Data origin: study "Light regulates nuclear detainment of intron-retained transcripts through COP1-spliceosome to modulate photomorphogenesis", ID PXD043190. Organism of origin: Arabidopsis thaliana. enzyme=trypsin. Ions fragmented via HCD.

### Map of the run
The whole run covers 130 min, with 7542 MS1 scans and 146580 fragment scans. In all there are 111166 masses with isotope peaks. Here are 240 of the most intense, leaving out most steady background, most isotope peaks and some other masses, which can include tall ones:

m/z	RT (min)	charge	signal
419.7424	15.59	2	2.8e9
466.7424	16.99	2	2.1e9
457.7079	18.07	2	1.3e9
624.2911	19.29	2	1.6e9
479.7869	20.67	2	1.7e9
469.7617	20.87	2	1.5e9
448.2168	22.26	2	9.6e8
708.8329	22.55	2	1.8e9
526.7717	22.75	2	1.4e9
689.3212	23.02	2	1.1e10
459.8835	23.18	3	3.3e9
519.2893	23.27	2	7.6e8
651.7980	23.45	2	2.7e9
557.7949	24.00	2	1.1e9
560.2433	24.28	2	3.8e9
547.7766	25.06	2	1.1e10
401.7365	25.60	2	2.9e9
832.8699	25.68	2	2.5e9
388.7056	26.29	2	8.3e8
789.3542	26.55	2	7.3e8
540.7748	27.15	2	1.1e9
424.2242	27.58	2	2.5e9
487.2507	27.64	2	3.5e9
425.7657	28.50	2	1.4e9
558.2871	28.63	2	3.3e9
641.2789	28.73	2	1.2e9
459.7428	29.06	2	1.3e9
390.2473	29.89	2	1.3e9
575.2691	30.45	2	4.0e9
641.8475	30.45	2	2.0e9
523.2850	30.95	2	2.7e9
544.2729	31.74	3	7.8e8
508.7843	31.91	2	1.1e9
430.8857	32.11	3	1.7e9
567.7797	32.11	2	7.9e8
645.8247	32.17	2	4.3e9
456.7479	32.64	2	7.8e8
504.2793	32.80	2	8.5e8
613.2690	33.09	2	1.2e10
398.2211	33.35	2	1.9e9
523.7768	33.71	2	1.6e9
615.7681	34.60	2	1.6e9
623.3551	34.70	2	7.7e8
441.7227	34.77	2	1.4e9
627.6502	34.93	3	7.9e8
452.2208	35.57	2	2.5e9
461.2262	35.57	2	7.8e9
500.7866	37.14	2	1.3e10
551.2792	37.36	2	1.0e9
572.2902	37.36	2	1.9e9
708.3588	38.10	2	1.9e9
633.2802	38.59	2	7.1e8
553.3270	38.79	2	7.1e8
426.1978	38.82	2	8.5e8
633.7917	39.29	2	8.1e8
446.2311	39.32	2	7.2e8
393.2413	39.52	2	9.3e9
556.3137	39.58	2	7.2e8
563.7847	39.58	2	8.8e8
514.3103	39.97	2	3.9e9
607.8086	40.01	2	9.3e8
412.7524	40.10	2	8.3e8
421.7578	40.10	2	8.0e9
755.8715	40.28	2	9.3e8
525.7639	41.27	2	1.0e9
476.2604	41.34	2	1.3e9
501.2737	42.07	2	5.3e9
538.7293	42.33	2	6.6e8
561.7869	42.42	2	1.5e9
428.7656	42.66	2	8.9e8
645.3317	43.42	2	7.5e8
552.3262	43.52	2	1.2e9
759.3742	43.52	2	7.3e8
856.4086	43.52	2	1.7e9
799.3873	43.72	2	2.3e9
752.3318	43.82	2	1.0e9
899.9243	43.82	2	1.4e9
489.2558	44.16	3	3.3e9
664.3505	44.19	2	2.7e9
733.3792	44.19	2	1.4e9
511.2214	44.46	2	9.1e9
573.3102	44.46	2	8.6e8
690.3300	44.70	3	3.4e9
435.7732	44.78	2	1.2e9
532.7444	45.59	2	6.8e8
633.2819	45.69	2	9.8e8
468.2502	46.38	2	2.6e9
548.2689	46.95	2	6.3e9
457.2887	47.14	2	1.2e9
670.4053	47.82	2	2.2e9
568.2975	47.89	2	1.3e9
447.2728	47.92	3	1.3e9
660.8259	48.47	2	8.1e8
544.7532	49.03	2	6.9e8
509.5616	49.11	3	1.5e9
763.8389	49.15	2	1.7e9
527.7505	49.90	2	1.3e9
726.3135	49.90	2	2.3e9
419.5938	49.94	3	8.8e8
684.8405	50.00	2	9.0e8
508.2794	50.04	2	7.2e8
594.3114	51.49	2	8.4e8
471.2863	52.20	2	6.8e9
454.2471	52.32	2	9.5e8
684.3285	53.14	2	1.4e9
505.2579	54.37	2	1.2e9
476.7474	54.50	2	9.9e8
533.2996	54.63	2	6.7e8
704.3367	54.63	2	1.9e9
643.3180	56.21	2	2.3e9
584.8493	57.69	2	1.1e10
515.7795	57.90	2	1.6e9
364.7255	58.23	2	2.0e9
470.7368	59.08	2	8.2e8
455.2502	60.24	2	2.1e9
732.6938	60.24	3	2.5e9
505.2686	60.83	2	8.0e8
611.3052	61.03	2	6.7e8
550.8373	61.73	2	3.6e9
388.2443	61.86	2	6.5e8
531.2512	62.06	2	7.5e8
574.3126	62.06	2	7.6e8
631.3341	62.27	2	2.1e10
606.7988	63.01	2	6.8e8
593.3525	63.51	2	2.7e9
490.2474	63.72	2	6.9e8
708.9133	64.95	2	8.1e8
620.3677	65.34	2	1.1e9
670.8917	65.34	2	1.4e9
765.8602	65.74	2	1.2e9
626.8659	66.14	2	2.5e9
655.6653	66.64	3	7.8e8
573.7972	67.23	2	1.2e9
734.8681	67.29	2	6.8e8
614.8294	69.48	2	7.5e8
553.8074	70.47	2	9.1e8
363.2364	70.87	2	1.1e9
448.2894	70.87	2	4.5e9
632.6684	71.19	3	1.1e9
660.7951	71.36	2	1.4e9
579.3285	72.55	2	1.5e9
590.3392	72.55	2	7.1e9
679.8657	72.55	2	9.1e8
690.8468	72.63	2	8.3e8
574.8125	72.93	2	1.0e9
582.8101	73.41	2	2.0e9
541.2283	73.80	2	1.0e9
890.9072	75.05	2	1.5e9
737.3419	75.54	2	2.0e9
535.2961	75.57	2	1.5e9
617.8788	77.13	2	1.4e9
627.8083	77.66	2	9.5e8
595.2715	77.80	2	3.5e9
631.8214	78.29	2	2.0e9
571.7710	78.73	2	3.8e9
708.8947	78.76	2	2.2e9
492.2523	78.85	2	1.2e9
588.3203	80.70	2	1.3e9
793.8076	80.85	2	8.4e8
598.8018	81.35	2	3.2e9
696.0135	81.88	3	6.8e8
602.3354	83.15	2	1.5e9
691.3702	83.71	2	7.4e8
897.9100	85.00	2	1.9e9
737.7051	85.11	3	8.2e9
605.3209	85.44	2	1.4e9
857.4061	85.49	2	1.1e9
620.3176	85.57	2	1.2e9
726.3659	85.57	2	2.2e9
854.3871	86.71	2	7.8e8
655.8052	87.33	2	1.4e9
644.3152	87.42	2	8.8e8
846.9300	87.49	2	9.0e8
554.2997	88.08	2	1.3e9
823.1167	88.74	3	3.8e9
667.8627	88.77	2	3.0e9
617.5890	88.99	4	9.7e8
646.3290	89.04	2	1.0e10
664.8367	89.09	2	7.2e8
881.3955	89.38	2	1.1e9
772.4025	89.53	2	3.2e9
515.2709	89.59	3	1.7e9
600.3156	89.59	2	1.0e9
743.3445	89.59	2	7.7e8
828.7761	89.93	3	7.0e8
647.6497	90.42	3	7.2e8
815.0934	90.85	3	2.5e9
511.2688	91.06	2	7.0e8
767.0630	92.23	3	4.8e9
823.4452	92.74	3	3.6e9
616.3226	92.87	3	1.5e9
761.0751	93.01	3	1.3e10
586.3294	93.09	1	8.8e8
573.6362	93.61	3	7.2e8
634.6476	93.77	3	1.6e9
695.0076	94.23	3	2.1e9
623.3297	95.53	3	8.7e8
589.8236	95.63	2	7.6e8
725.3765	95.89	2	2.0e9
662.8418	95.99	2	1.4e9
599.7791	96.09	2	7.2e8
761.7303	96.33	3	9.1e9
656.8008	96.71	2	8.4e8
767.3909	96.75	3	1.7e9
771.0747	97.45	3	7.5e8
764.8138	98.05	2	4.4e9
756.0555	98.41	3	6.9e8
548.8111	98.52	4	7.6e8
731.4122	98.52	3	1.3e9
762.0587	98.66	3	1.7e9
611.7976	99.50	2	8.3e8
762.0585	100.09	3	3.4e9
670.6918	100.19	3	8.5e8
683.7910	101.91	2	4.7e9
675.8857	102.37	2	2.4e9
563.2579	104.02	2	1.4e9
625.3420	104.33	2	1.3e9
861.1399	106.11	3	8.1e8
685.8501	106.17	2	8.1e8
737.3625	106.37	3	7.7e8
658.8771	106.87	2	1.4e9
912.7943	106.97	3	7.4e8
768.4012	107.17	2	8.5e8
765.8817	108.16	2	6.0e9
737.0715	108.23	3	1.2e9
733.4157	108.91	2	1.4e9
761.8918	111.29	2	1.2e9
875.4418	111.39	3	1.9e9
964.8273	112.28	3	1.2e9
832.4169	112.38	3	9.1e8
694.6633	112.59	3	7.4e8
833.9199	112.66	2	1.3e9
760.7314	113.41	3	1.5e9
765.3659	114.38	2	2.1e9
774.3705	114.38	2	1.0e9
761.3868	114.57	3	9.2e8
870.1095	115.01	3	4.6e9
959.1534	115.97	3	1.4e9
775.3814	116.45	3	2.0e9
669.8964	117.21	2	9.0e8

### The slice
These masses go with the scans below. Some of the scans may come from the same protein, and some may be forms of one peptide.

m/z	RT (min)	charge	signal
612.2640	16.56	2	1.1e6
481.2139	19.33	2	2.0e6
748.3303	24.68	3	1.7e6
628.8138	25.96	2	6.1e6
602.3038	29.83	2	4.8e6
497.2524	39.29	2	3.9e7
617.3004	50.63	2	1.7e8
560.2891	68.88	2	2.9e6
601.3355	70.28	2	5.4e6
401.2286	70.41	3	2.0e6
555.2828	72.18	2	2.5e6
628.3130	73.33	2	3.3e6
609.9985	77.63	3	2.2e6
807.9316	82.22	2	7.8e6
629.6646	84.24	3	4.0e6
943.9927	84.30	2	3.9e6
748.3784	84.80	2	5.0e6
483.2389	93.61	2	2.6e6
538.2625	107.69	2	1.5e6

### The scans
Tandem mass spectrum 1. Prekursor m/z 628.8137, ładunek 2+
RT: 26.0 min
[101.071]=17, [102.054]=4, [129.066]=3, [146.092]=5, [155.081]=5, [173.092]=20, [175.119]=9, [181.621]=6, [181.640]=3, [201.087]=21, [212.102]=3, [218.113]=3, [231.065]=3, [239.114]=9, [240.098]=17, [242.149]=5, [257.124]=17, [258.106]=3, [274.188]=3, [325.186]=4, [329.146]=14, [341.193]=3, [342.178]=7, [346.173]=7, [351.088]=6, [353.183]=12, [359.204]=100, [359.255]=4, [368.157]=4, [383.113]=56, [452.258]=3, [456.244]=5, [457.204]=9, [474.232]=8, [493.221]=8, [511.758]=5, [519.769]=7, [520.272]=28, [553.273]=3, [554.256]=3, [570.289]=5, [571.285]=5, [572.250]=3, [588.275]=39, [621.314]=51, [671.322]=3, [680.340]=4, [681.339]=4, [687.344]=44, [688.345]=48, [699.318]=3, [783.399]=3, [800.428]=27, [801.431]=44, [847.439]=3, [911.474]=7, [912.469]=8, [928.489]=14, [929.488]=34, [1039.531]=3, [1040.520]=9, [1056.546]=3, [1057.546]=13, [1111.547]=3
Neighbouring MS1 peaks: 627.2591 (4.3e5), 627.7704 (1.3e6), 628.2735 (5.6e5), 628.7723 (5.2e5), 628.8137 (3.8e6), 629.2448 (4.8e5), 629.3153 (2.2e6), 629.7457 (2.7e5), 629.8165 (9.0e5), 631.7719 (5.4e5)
Ranking:
1. AEQQLVNDPSR	near certain, 99%
Source protein: Aspartate aminotransferase, cytoplasmic isozyme 1 (ASP2, P46645)
Peak annotations: 101.071: immonium Q, 102.054: immonium E, 173.092: a2, 175.119: y1, 201.087: b2, 240.098: int EQ-H2O, 242.149: int QL, 257.124: int QQ, 258.106: int EQ, 329.146: b3, 341.193: y3-H2O, 342.178: y3-NH3, 359.204: y3, 457.204: b4, 474.232: y4, 519.769: y9-H2O^2+, 570.289: b5, 588.275: y5, 687.344: y6, 783.399: b7, 800.428: y7, 928.489: y8, 1056.546: y9

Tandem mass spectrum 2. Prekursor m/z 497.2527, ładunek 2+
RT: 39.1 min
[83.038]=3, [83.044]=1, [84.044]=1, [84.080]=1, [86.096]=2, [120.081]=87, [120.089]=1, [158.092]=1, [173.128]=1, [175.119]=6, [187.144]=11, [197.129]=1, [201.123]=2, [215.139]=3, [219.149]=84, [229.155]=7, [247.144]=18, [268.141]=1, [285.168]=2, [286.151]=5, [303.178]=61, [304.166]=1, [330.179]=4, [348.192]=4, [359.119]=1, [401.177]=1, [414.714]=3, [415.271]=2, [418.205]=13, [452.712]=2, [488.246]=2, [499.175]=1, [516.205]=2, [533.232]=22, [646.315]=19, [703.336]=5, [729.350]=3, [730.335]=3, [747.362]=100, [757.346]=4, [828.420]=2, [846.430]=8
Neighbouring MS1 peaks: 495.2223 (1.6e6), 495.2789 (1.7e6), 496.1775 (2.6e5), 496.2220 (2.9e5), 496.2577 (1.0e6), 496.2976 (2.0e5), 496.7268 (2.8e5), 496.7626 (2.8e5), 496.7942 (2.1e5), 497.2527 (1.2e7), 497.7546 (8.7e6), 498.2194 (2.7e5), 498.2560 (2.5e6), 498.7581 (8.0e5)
Ranking:
1. FVTLDDQR	near certain, 99%
Source protein: Eukaryotic initiation factor 4A-2 (TIF4A-2, P41377)
Peak annotations: 84.044: immonium Q-NH3, 86.096: immonium L/I, 120.081: immonium F, 158.092: y1-NH3, 173.128: int VT-CO, 175.119: y1, 187.144: int TL-CO, 197.129: int TL-H2O, 201.123: int VT, 215.139: int TL, 219.149: a2, 247.144: b2, 285.168: y2-H2O, 286.151: y2-NH3, 303.178: y2, 330.179: b3-H2O, 348.192: b3, 359.119: int DDQ, 401.177: y3-NH3, 414.714: y7-H2O^2+, 418.205: y3, 488.246: parent-H2O^2+, 516.205: y4-NH3, 533.232: y4, 646.315: y5, 729.350: y6-H2O, 730.335: y6-NH3, 747.362: y6, 828.420: y7-H2O, 846.430: y7

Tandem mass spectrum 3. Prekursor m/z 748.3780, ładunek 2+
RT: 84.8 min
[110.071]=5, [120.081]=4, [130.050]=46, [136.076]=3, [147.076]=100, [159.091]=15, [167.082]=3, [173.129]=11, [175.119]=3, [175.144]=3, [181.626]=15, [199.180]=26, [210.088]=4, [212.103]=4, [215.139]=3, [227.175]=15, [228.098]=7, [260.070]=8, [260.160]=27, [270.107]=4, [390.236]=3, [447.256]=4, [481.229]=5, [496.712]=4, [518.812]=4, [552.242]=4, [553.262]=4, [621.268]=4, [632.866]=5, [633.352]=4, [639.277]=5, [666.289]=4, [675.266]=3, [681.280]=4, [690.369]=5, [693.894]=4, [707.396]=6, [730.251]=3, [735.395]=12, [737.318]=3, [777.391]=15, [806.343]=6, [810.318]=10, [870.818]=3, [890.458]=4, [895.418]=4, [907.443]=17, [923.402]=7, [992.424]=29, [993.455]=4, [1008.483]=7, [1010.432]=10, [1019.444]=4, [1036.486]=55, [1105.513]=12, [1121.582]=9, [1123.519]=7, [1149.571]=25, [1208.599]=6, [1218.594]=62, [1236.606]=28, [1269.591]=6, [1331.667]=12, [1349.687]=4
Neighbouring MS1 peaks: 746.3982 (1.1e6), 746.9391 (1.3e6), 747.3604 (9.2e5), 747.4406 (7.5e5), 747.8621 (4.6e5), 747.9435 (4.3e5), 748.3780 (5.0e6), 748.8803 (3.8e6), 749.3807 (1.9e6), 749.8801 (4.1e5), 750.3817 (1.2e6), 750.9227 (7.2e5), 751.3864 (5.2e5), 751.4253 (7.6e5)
Ranking:
1. ILWANHGDEISIQ	near certain, 99%
Source protein: Phosphoinositide phosphatase SAC7 (SAC7, Q9C5G5)
Peak annotations: 110.071: immonium H, 130.050: y1-NH3, 147.076: y1, 159.091: immonium W, 199.180: a2, 227.175: b2, 260.160: y2, 707.396: a6, 735.395: b6, 907.443: b8, 1036.486: b9, 1121.582: a10, 1149.571: b10, 1218.594: b11-H2O, 1236.606: b11, 1269.591: y11, 1331.667: b12-H2O, 1349.687: b12

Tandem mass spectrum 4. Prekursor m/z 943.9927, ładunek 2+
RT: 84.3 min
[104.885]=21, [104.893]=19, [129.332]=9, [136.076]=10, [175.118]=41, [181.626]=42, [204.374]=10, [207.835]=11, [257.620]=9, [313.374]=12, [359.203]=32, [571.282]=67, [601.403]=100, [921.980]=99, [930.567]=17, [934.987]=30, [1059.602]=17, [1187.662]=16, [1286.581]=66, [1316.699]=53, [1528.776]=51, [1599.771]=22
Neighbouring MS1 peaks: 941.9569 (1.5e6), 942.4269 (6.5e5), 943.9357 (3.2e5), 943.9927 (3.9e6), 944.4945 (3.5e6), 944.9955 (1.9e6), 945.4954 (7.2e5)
Ranking:
1. TTRPDEQETLDSLLIR	near certain, 99%
Source protein: Protein HIGH CHLOROPHYLL FLUORESCENCE PHENOTYPE 173, chloroplastic (HCF173, Q8W4D6)
Peak annotations: 175.118: y1, 359.203: b3, 571.282: b5, 601.403: y5, 930.567: y8, 934.987: parent-H2O^2+, 1059.602: y9, 1187.662: y10, 1286.581: b11, 1316.699: y11, 1528.776: y13, 1599.771: b14

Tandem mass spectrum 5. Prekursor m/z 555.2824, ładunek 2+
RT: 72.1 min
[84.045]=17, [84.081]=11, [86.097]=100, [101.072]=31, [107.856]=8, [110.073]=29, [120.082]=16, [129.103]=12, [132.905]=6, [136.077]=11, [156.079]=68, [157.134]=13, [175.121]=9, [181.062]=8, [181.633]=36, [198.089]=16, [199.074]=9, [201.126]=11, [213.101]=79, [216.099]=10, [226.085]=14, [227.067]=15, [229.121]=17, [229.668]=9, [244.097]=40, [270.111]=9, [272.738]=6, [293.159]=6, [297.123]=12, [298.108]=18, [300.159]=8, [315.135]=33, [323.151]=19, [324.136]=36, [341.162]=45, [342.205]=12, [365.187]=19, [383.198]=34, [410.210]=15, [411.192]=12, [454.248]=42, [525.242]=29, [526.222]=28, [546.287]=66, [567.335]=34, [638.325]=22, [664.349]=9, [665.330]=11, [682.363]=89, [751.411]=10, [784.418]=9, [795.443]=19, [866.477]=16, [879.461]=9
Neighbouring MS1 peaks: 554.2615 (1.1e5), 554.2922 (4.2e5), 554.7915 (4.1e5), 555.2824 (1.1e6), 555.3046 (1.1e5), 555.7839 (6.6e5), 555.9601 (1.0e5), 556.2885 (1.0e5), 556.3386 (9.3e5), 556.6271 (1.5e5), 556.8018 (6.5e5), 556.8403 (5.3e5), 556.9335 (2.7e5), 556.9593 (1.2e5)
Ranking:
1. QDAIDLLQGH	near certain, 99%
Source protein: Phosphoinositide phosphatase SAC7 (SAC7, Q9C5G5)
Peak annotations: 84.045: immonium Q-NH3, 86.097: immonium L/I, 101.072: a1, 110.073: immonium H, 156.079: y1, 201.126: int ID-CO, 213.101: y2, 216.099: a2, 226.085: b2-H2O, 227.067: b2-NH3, 229.121: int ID, 244.097: b2, 297.123: b3-H2O, 298.108: b3-NH3, 300.159: int DAI, 315.135: b3, 323.151: y3-H2O, 324.136: y3-NH3, 341.162: y3, 342.205: int IDL, 410.210: b4-H2O, 411.192: b4-NH3, 454.248: y4, 525.242: b5-H2O, 526.222: b5-NH3, 546.287: parent-H2O^2+, 567.335: y5, 638.325: b6-H2O, 664.349: y6-H2O, 665.330: y6-NH3, 682.363: y6, 751.411: b7-H2O, 795.443: y7

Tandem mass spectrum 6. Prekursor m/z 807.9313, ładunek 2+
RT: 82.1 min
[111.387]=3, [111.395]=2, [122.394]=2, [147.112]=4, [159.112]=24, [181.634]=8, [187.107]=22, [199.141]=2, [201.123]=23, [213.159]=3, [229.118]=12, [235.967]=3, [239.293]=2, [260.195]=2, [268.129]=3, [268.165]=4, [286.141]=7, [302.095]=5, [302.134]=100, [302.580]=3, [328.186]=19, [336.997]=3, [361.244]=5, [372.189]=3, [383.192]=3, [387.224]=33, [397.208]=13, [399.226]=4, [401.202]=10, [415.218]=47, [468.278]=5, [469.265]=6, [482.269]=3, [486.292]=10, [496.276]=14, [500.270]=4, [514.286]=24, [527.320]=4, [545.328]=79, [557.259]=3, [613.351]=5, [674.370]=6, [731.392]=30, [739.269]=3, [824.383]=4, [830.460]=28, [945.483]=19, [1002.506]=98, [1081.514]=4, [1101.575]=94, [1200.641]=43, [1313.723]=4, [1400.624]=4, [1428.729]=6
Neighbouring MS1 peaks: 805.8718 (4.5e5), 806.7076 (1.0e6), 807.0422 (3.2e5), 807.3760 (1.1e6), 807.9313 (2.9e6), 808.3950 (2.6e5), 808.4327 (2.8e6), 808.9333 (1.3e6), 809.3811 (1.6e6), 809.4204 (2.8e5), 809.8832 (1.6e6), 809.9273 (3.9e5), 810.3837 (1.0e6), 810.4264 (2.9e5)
Ranking:
1. SVDIVVGDVGEPSTLK	near certain, 99%
Source protein: Protein HIGH CHLOROPHYLL FLUORESCENCE PHENOTYPE 173, chloroplastic (HCF173, Q8W4D6)
Peak annotations: 147.112: y1, 159.112: a2, 187.107: b2, 199.141: int VV, 201.123: int DI-CO, 213.159: int IV, 229.118: int DI, 260.195: y2, 268.129: int VGE-H2O, 286.141: int VGE, 302.134: b3, 328.186: int VDI, 361.244: y3, 383.192: int VGEP, 387.224: a4, 397.208: b4-H2O, 399.226: int PSTL, 415.218: b4, 486.292: a5, 496.276: b5-H2O, 514.286: b5, 527.320: y5-H2O, 545.328: y5, 613.351: b6, 674.370: y6, 731.392: y7, 830.460: y8, 945.483: y9, 1002.506: y10, 1101.575: y11, 1200.641: y12, 1313.723: y13

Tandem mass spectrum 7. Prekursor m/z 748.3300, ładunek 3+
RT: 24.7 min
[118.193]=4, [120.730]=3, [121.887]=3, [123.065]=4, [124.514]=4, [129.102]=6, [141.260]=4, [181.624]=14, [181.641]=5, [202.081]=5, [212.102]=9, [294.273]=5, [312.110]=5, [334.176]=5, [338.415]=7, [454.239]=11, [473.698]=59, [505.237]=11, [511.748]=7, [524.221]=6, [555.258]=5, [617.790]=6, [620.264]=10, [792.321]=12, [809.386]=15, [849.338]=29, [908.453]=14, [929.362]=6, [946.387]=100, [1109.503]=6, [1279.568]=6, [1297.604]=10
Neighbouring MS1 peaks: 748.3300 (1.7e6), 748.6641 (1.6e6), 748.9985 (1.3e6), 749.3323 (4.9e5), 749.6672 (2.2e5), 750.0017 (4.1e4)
Ranking:
1. KNPNPEEVNSSTPGGDDSENR	near certain, 99%
Source protein: B3 domain-containing protein REM19 (REM19, Q9XIB5)
Peak annotations: 202.081: int NS, 212.102: int NP, 454.239: b4, 473.698: y9^2+, 505.237: y4, 511.748: b9^2+, 524.221: y10^2+, 555.258: b10^2+, 620.264: y5, 792.321: y7, 809.386: b7, 849.338: y8, 908.453: b8, 929.362: y9-NH3, 946.387: y9, 1109.503: b10, 1279.568: b12-H2O, 1297.604: b12

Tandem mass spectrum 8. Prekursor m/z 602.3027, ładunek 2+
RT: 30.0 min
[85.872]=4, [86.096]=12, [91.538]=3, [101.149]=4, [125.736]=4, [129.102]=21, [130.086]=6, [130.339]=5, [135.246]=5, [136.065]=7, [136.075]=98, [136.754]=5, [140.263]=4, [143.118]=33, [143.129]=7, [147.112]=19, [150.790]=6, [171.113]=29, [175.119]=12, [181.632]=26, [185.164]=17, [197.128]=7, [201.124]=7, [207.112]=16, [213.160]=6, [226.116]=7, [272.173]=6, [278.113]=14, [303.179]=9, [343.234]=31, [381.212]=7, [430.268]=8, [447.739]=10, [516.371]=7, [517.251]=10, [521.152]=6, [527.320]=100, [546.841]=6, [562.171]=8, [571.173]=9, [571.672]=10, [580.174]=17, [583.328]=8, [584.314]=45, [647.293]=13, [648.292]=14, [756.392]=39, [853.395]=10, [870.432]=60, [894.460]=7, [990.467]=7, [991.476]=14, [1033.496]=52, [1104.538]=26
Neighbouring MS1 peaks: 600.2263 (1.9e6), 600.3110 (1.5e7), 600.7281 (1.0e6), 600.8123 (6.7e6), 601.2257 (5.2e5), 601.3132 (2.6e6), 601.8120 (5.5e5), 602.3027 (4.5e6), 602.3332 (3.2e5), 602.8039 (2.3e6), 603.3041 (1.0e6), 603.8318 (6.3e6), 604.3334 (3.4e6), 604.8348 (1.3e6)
Ranking:
1. VAYNNDPSPVK	near certain, 99%
Source protein: Aspartate aminotransferase, cytoplasmic isozyme 1 (ASP2, P46645)
Peak annotations: 129.102: y1-H2O, 130.086: y1-NH3, 136.075: immonium Y, 143.118: a2, 147.112: y1, 171.113: b2, 197.128: int PV, 278.113: int YN, 343.234: y3, 381.212: int PSPV, 430.268: y4, 517.251: y9^2+, 527.320: y5, 756.392: y7, 853.395: y8-NH3, 870.432: y8, 1033.496: y9, 1104.538: y10

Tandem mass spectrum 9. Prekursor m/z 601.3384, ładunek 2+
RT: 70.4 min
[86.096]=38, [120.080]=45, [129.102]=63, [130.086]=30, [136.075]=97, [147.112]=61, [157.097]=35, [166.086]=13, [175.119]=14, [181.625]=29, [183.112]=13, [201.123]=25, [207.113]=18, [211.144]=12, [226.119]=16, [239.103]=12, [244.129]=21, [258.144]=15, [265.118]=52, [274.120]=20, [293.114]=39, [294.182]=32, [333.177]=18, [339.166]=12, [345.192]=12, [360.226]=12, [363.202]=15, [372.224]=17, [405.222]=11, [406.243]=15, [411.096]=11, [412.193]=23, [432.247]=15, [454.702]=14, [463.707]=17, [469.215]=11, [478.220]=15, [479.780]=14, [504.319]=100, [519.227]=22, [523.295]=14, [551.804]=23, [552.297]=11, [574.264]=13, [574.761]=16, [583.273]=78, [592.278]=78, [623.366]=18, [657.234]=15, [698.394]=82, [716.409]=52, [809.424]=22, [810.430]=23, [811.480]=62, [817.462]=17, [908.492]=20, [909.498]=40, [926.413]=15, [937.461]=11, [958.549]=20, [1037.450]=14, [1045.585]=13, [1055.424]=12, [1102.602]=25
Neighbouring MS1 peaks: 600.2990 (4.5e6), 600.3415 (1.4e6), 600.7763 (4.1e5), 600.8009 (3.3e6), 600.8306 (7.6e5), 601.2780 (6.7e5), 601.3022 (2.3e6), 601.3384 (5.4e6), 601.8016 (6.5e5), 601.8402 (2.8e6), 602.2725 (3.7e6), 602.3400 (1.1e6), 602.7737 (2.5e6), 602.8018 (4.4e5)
Ranking:
1. VGSFLGHPIFK	near certain, 99%
Source protein: Phosphoinositide phosphatase SAC7 (SAC7, Q9C5G5)
Peak annotations: 86.096: immonium L/I, 120.080: immonium F, 129.102: a2, 130.086: y1-NH3, 147.112: y1, 157.097: b2, 211.144: int PI, 226.119: b3-H2O, 244.129: b3, 294.182: y2, 405.222: int LGHP, 406.243: y7^2+, 479.780: y8^2+, 504.319: y4, 523.295: y9^2+, 551.804: y10^2+, 698.394: y6, 811.480: y7, 908.492: b9, 958.549: y8, 1045.585: y9, 1102.602: y10

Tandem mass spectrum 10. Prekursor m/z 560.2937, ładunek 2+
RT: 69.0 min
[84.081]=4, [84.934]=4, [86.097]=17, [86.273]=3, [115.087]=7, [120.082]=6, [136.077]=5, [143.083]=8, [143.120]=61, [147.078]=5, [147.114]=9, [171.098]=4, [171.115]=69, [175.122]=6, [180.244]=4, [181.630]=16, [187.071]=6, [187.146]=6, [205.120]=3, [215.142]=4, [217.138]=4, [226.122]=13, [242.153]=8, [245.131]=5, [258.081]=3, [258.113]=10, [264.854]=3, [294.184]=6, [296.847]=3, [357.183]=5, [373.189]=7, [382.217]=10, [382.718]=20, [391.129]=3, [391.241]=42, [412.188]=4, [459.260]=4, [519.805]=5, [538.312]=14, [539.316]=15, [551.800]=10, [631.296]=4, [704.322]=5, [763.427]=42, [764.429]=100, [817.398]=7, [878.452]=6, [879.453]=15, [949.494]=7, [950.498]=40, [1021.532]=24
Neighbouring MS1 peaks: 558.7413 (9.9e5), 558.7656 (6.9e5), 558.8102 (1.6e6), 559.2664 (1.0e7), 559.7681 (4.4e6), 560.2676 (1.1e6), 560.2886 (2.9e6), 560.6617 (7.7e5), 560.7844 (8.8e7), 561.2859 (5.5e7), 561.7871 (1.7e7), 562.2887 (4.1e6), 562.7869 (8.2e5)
Ranking:
1. VAADPQFPFK	near certain, 99%
Source protein: Protein RETICULATA-RELATED 3, chloroplastic (RER3, Q9C9Z2)
Peak annotations: 84.081: immonium K-NH3, 115.087: int AA-CO, 120.082: immonium F, 143.083: int AA, 143.120: a2, 147.114: y1, 171.115: b2, 217.138: int FP-CO, 226.122: int PQ, 242.153: b3, 245.131: int FP, 258.113: int AAD, 294.184: y2, 357.183: b4, 382.217: y6^2+, 391.241: y3, 412.188: int ADPQ, 538.312: y4, 763.427: y6, 878.452: y7, 949.494: y8

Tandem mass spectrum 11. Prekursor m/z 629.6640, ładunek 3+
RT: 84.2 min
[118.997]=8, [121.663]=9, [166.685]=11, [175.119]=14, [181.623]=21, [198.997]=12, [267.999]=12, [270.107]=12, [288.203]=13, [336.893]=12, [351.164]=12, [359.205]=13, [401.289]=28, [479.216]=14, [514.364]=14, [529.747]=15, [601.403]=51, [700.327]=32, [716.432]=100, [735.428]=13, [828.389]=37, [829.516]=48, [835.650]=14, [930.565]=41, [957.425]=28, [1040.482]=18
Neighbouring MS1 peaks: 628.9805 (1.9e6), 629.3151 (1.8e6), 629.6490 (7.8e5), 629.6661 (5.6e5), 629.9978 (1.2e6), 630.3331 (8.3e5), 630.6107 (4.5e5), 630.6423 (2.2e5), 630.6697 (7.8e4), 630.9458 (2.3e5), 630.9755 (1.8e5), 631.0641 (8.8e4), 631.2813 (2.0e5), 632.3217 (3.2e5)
The same neutral mass as scan 4, in a different charge state and at about the same time. The peaks in common include scan 4's b3, y1, y5 and y8.
Ranking:
1. TTRPDEQETLDSLLIR	near certain, 99%
Source protein: Protein HIGH CHLOROPHYLL FLUORESCENCE PHENOTYPE 173, chloroplastic (HCF173, Q8W4D6)
Peak annotations: 175.119: y1, 288.203: y2, 359.205: b3, 401.289: y3, 479.216: b8^2+, 514.364: y4, 529.747: b9^2+, 601.403: y5, 700.327: b6, 716.432: y6, 828.389: b7, 829.516: y7, 930.565: y8, 957.425: b8, 1040.482: b9-H2O

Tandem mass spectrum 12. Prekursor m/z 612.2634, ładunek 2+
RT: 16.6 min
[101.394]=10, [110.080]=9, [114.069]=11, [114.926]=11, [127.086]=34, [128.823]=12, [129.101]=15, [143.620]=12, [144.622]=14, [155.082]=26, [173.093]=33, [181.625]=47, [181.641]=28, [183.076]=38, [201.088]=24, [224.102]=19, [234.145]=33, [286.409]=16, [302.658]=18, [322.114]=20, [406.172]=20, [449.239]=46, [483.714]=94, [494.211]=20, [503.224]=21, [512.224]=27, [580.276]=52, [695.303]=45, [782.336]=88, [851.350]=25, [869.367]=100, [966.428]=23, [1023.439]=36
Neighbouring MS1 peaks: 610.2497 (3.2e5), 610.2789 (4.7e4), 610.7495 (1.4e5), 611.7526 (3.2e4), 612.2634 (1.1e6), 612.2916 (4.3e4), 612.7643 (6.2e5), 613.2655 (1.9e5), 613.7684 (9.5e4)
Ranking:
1. EAGPSSDMSQSK	near certain, 99%
Source protein: Protein HIGH CHLOROPHYLL FLUORESCENCE PHENOTYPE 173, chloroplastic (HCF173, Q8W4D6)
Peak annotations: 127.086: int GP-CO, 129.101: y1-H2O, 155.082: int GP, 173.093: a2, 183.076: b2-H2O, 201.088: b2, 234.145: y2, 449.239: y4, 483.714: y9^2+, 503.224: y10-H2O^2+, 512.224: y10^2+, 580.276: y5, 695.303: y6, 782.336: y7, 851.350: y8-H2O, 869.367: y8, 966.428: y9, 1023.439: y10

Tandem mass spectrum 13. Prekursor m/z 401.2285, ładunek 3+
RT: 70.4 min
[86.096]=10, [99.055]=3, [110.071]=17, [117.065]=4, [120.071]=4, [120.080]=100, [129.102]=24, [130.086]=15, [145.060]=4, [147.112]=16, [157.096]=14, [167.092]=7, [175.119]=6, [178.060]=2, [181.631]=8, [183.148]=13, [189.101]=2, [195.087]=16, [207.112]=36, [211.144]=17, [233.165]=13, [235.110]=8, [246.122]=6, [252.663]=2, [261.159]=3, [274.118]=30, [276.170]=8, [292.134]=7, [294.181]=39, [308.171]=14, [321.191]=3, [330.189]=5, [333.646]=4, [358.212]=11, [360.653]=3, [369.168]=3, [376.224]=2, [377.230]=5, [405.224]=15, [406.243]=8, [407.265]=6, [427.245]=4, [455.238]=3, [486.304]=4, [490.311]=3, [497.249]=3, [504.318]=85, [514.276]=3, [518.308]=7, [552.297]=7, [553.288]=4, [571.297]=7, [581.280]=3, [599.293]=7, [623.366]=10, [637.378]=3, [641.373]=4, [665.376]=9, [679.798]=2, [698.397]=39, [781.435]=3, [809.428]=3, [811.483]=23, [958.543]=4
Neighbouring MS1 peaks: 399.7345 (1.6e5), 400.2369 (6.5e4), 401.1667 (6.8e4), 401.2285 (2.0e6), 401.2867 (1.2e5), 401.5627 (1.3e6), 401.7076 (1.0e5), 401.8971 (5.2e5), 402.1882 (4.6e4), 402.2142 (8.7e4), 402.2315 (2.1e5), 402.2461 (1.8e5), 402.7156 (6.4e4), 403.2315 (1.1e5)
Same neutral mass as scan 9, at another charge and at about the same time. Recurring here: that scan's b2, y1, y2, y4, y6, y7, y7^2+ and y8.
Ranking:
1. VGSFLGHPIFK	near certain, 99%
Source protein: Phosphoinositide phosphatase SAC7 (SAC7, Q9C5G5)
Peak annotations: 86.096: immonium L/I, 110.071: immonium H, 117.065: int GS-CO, 120.080: immonium F, 129.102: a2, 130.086: y1-NH3, 145.060: int GS, 147.112: y1, 157.096: b2, 167.092: int GH-CO, 183.148: int PI-CO, 195.087: int GH, 211.144: int PI, 233.165: int FL-CO, 252.663: y4^2+, 261.159: int FL, 276.170: y2-H2O, 294.181: y2, 308.171: int LGH, 321.191: y5^2+, 358.212: int PIF, 405.224: int LGHP, 406.243: y7^2+, 407.265: y3, 455.238: int FLGH, 486.304: y4-H2O, 504.318: y4, 641.373: y5, 698.397: y6, 811.483: y7, 958.543: y8

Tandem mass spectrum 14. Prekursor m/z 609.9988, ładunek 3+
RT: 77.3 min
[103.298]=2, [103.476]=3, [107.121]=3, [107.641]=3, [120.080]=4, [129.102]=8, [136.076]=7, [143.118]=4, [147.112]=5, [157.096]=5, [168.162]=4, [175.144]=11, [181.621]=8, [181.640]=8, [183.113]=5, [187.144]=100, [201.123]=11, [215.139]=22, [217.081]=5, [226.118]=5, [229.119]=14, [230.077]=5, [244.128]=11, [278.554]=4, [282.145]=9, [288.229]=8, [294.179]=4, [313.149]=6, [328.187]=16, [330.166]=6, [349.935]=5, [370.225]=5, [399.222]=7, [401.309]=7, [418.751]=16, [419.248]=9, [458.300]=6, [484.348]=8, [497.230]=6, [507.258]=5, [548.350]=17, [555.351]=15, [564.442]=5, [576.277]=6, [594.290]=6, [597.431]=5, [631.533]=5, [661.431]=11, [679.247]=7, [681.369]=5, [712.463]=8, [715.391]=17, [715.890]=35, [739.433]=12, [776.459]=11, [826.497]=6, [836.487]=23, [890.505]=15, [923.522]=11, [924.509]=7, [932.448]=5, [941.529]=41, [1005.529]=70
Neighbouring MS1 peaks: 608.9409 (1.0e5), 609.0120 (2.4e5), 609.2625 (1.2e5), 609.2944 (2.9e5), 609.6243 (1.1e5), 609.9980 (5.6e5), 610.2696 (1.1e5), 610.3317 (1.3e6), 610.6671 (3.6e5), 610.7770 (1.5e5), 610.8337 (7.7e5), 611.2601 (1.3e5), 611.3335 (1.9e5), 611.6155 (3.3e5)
Ranking:
1. LDVAPPSPQSPPSPPTLK	near certain, 99%
Source protein: Protein HIGH CHLOROPHYLL FLUORESCENCE PHENOTYPE 173, chloroplastic (HCF173, Q8W4D6)
Peak annotations: 129.102: y1-H2O, 147.112: y1, 201.123: a2, 229.119: b2, 282.145: int PPS, 313.149: int SPQ, 328.187: b3, 370.225: y7^2+, 399.222: b4, 418.751: y8^2+, 458.300: y4, 507.258: int PPSPQ, 555.351: y5, 594.290: int PPSPQS, 715.391: y14^2+, 739.433: y7, 836.487: y8, 923.522: y9

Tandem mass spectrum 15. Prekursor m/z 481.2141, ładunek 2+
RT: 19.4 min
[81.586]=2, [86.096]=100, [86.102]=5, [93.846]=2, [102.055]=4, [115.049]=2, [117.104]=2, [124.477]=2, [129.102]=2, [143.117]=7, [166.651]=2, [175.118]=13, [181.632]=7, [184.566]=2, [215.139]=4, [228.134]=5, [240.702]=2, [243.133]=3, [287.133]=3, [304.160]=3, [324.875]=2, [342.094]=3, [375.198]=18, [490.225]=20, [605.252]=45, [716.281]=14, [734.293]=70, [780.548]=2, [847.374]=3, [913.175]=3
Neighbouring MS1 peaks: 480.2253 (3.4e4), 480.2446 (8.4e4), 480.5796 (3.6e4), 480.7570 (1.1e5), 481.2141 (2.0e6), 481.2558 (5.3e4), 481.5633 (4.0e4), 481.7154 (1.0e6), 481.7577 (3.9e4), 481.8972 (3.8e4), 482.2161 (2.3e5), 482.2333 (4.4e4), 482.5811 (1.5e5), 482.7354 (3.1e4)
Ranking:
1. GGIEDDAER	near certain, 99%
Source protein: hypothetical protein (At4g28210, A0A7G2F1D8)
Peak annotations: 86.096: immonium L/I, 102.055: immonium E, 115.049: b2, 175.118: y1, 215.139: int IE-CO, 228.134: b3, 243.133: int IE, 287.133: y2-NH3, 304.160: y2, 375.198: y3, 490.225: y4, 605.252: y5, 716.281: y6-H2O, 734.293: y6, 847.374: y7

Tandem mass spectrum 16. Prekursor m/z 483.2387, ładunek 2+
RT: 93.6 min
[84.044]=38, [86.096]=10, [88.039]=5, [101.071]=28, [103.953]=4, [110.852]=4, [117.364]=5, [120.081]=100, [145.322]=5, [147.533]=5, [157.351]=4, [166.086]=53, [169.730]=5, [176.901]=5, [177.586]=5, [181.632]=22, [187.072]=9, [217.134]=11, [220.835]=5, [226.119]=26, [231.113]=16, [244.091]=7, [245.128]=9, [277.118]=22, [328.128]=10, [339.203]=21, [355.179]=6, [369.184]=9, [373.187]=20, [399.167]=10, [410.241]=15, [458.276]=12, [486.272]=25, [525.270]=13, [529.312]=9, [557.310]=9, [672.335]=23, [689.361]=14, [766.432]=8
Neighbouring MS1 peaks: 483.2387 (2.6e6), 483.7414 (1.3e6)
Ranking:
1. FPQLADQF	near certain, 99%
Source protein: Nuclear transport factor 2 domain-containing protein (At1g71480, A0A654EN51)
Peak annotations: 84.044: immonium Q-NH3, 86.096: immonium L/I, 88.039: immonium D, 101.071: immonium Q, 120.081: immonium F, 166.086: y1, 187.072: int AD, 217.134: a2, 226.119: int PQ, 244.091: int DQ, 245.128: b2, 277.118: y2-NH3, 339.203: int PQL, 355.179: b3-H2O, 373.187: b3, 410.241: int PQLA, 458.276: a4, 486.272: b4, 525.270: int PQLAD, 529.312: a5, 557.310: b5, 672.335: b6

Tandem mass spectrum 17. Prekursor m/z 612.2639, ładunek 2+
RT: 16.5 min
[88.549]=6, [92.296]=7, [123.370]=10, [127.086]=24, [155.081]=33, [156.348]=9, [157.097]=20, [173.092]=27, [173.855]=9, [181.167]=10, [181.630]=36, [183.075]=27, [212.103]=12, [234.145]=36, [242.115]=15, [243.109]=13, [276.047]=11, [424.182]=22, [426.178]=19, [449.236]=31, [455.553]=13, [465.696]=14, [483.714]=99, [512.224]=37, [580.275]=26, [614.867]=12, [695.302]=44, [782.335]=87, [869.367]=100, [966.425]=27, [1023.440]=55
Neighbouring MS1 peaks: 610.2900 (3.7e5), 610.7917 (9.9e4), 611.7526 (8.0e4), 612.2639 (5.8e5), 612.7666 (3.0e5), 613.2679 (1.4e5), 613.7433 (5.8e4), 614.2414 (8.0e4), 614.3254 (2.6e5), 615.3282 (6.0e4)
The same precursor as scan 12 and at about the same time. Recurring here: that scan's y5, y6, y7, y8, y9, y9^2+, y10 and y10^2+.
Ranking:
1. EAGPSSDMSQSK	near certain, 99%
Source protein: Protein HIGH CHLOROPHYLL FLUORESCENCE PHENOTYPE 173, chloroplastic (HCF173, Q8W4D6)
Peak annotations: 127.086: int GP-CO, 155.081: int GP, 173.092: a2, 183.075: b2-H2O, 234.145: y2, 242.115: int GPS, 424.182: b5-H2O, 426.178: y8-H2O^2+, 449.236: y4, 483.714: y9^2+, 512.224: y10^2+, 580.275: y5, 695.302: y6, 782.335: y7, 869.367: y8, 966.425: y9, 1023.440: y10

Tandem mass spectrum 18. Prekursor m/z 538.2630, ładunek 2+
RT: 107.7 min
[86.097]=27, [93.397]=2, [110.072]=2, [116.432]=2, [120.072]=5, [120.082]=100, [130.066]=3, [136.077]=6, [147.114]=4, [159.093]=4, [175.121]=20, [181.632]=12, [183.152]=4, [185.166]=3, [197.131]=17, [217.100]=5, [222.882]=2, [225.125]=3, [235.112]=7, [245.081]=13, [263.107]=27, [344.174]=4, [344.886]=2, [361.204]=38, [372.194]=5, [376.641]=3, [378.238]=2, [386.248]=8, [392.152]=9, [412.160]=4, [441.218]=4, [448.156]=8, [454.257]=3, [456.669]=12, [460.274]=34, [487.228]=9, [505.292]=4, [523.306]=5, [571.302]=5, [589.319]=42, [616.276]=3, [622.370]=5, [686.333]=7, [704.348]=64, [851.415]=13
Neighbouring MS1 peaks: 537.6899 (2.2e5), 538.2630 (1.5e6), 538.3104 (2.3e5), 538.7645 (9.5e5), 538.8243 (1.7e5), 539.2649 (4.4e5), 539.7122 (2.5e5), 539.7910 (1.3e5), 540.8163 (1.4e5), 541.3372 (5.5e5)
Ranking:
1. [Gln->pyro-Glu]-QIFDEVWR	near certain, 99%
Source protein: Protein HIGH CHLOROPHYLL FLUORESCENCE PHENOTYPE 173, chloroplastic (HCF173, Q8W4D6)
Peak annotations: 86.097: immonium L/I, 120.082: immonium F, 159.093: immonium W, 175.121: y1, 197.131: a2, 225.125: b2, 235.112: int FD-CO, 245.081: int DE, 263.107: int FD, 344.174: y2-NH3, 361.204: y2, 372.194: b3, 392.152: int FDE, 460.274: y3, 487.228: b4, 571.302: y4-H2O, 589.319: y4, 616.276: b5, 686.333: y5-H2O, 704.348: y5, 851.415: y6

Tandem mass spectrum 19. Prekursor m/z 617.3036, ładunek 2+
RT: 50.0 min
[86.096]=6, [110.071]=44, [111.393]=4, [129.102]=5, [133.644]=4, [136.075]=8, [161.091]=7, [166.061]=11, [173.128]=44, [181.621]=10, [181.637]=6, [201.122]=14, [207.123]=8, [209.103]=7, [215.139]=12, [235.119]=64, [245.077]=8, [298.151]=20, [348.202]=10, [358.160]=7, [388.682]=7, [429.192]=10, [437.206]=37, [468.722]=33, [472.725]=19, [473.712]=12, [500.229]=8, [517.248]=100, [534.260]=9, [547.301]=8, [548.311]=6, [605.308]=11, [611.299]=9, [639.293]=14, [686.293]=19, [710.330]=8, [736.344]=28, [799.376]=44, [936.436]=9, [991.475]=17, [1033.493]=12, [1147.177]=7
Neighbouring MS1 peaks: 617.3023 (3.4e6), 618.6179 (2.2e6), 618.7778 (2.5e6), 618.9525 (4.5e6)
Ranking:
1. TVPHLADAMHAA	near certain, 99%
Source protein: Aspartate aminotransferase, cytoplasmic isozyme 1 (ASP2, P46645)
Peak annotations: 86.096: immonium L/I, 110.071: immonium H, 161.091: y2, 173.128: a2, 201.122: b2, 207.123: int PH-CO, 209.103: int HA, 235.119: int PH, 298.151: y3, 348.202: int PHL, 429.192: y4, 468.722: y9^2+, 500.229: y5, 517.248: y10^2+, 605.308: int PHLADA, 686.293: y7, 799.376: y8, 936.436: y9, 1033.493: y10

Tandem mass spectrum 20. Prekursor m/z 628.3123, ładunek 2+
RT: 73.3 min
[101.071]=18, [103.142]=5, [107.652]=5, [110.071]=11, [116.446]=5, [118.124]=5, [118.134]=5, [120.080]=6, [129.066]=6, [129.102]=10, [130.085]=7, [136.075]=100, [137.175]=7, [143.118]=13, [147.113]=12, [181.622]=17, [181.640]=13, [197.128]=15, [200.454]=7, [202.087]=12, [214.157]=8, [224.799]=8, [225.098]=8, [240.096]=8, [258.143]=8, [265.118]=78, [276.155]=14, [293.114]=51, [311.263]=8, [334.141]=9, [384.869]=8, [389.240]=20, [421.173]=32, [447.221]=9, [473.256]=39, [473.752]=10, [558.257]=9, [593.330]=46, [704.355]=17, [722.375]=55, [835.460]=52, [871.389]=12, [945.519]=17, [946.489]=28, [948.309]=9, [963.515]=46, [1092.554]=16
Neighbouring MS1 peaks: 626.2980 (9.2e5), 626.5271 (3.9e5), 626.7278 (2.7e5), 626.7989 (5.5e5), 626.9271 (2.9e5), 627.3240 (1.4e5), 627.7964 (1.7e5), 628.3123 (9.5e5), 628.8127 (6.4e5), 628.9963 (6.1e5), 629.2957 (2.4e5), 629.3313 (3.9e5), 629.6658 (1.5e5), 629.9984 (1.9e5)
Ranking:
1. YEQIEGFLEK	near certain, 99%
Source protein: Phosphoinositide phosphatase SAC7 (SAC7, Q9C5G5)
Peak annotations: 101.071: immonium Q, 120.080: immonium F, 129.102: y1-H2O, 130.085: y1-NH3, 136.075: immonium Y, 147.113: y1, 258.143: y2-H2O, 265.118: a2, 276.155: y2, 293.114: b2, 334.141: int EGF, 389.240: y3, 421.173: b3, 447.221: int IEGF, 473.256: y8-H2O^2+, 473.752: y8-NH3^2+, 593.330: y5, 704.355: y6-H2O, 722.375: y6, 835.460: y7, 946.489: y8-NH3, 963.515: y8, 1092.554: y9

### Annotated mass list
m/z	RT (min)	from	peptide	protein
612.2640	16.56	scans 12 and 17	EAGPSSDMSQSK	HCF173
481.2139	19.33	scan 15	GGIEDDAER	hypothetical protein (A0A7G2F1D8)
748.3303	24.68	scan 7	KNPNPEEVNSSTPGGDDSENR	REM19
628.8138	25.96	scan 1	AEQQLVNDPSR	ASP2
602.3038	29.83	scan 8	VAYNNDPSPVK	ASP2
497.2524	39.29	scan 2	FVTLDDQR	TIF4A-2
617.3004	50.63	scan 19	TVPHLADAMHAA	ASP2
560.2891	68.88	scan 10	VAADPQFPFK	RER3
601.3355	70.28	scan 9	VGSFLGHPIFK	SAC7
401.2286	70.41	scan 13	VGSFLGHPIFK	SAC7
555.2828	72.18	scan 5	QDAIDLLQGH	SAC7
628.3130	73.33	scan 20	YEQIEGFLEK	SAC7
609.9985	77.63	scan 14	LDVAPPSPQSPPSPPTLK	HCF173
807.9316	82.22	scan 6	SVDIVVGDVGEPSTLK	HCF173
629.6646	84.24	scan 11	TTRPDEQETLDSLLIR	HCF173
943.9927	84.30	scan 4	TTRPDEQETLDSLLIR	HCF173
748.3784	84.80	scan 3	ILWANHGDEISIQ	SAC7
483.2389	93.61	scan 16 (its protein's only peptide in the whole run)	FPQLADQF	Nuclear transport factor 2 domain-containing protein (A0A654EN51) (rests on one peptide)
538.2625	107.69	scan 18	[Gln->pyro-Glu]-QIFDEVWR	HCF173

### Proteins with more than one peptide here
- Scans 1, 8 and 19: 3 peptides of Aspartate aminotransferase, cytoplasmic isozyme 1 (ASP2, P46645). These scans cover residues 21-31, 55-65 and 389-400 of its 405 residues.
- Scans 3, 5, 9, 13 and 20: 4 peptides of Phosphoinositide phosphatase SAC7 (SAC7, Q9C5G5). These scans cover residues 89-99, 363-372, 443-455 and 499-508 of its 597 residues.
- Scans 4, 6, 11, 12, 14, 17 and 18: 5 peptides of Protein HIGH CHLOROPHYLL FLUORESCENCE PHENOTYPE 173, chloroplastic (HCF173, Q8W4D6). These scans cover residues 83-100, 115-122, 133-148, 207-222 and 375-386 of its 598 residues.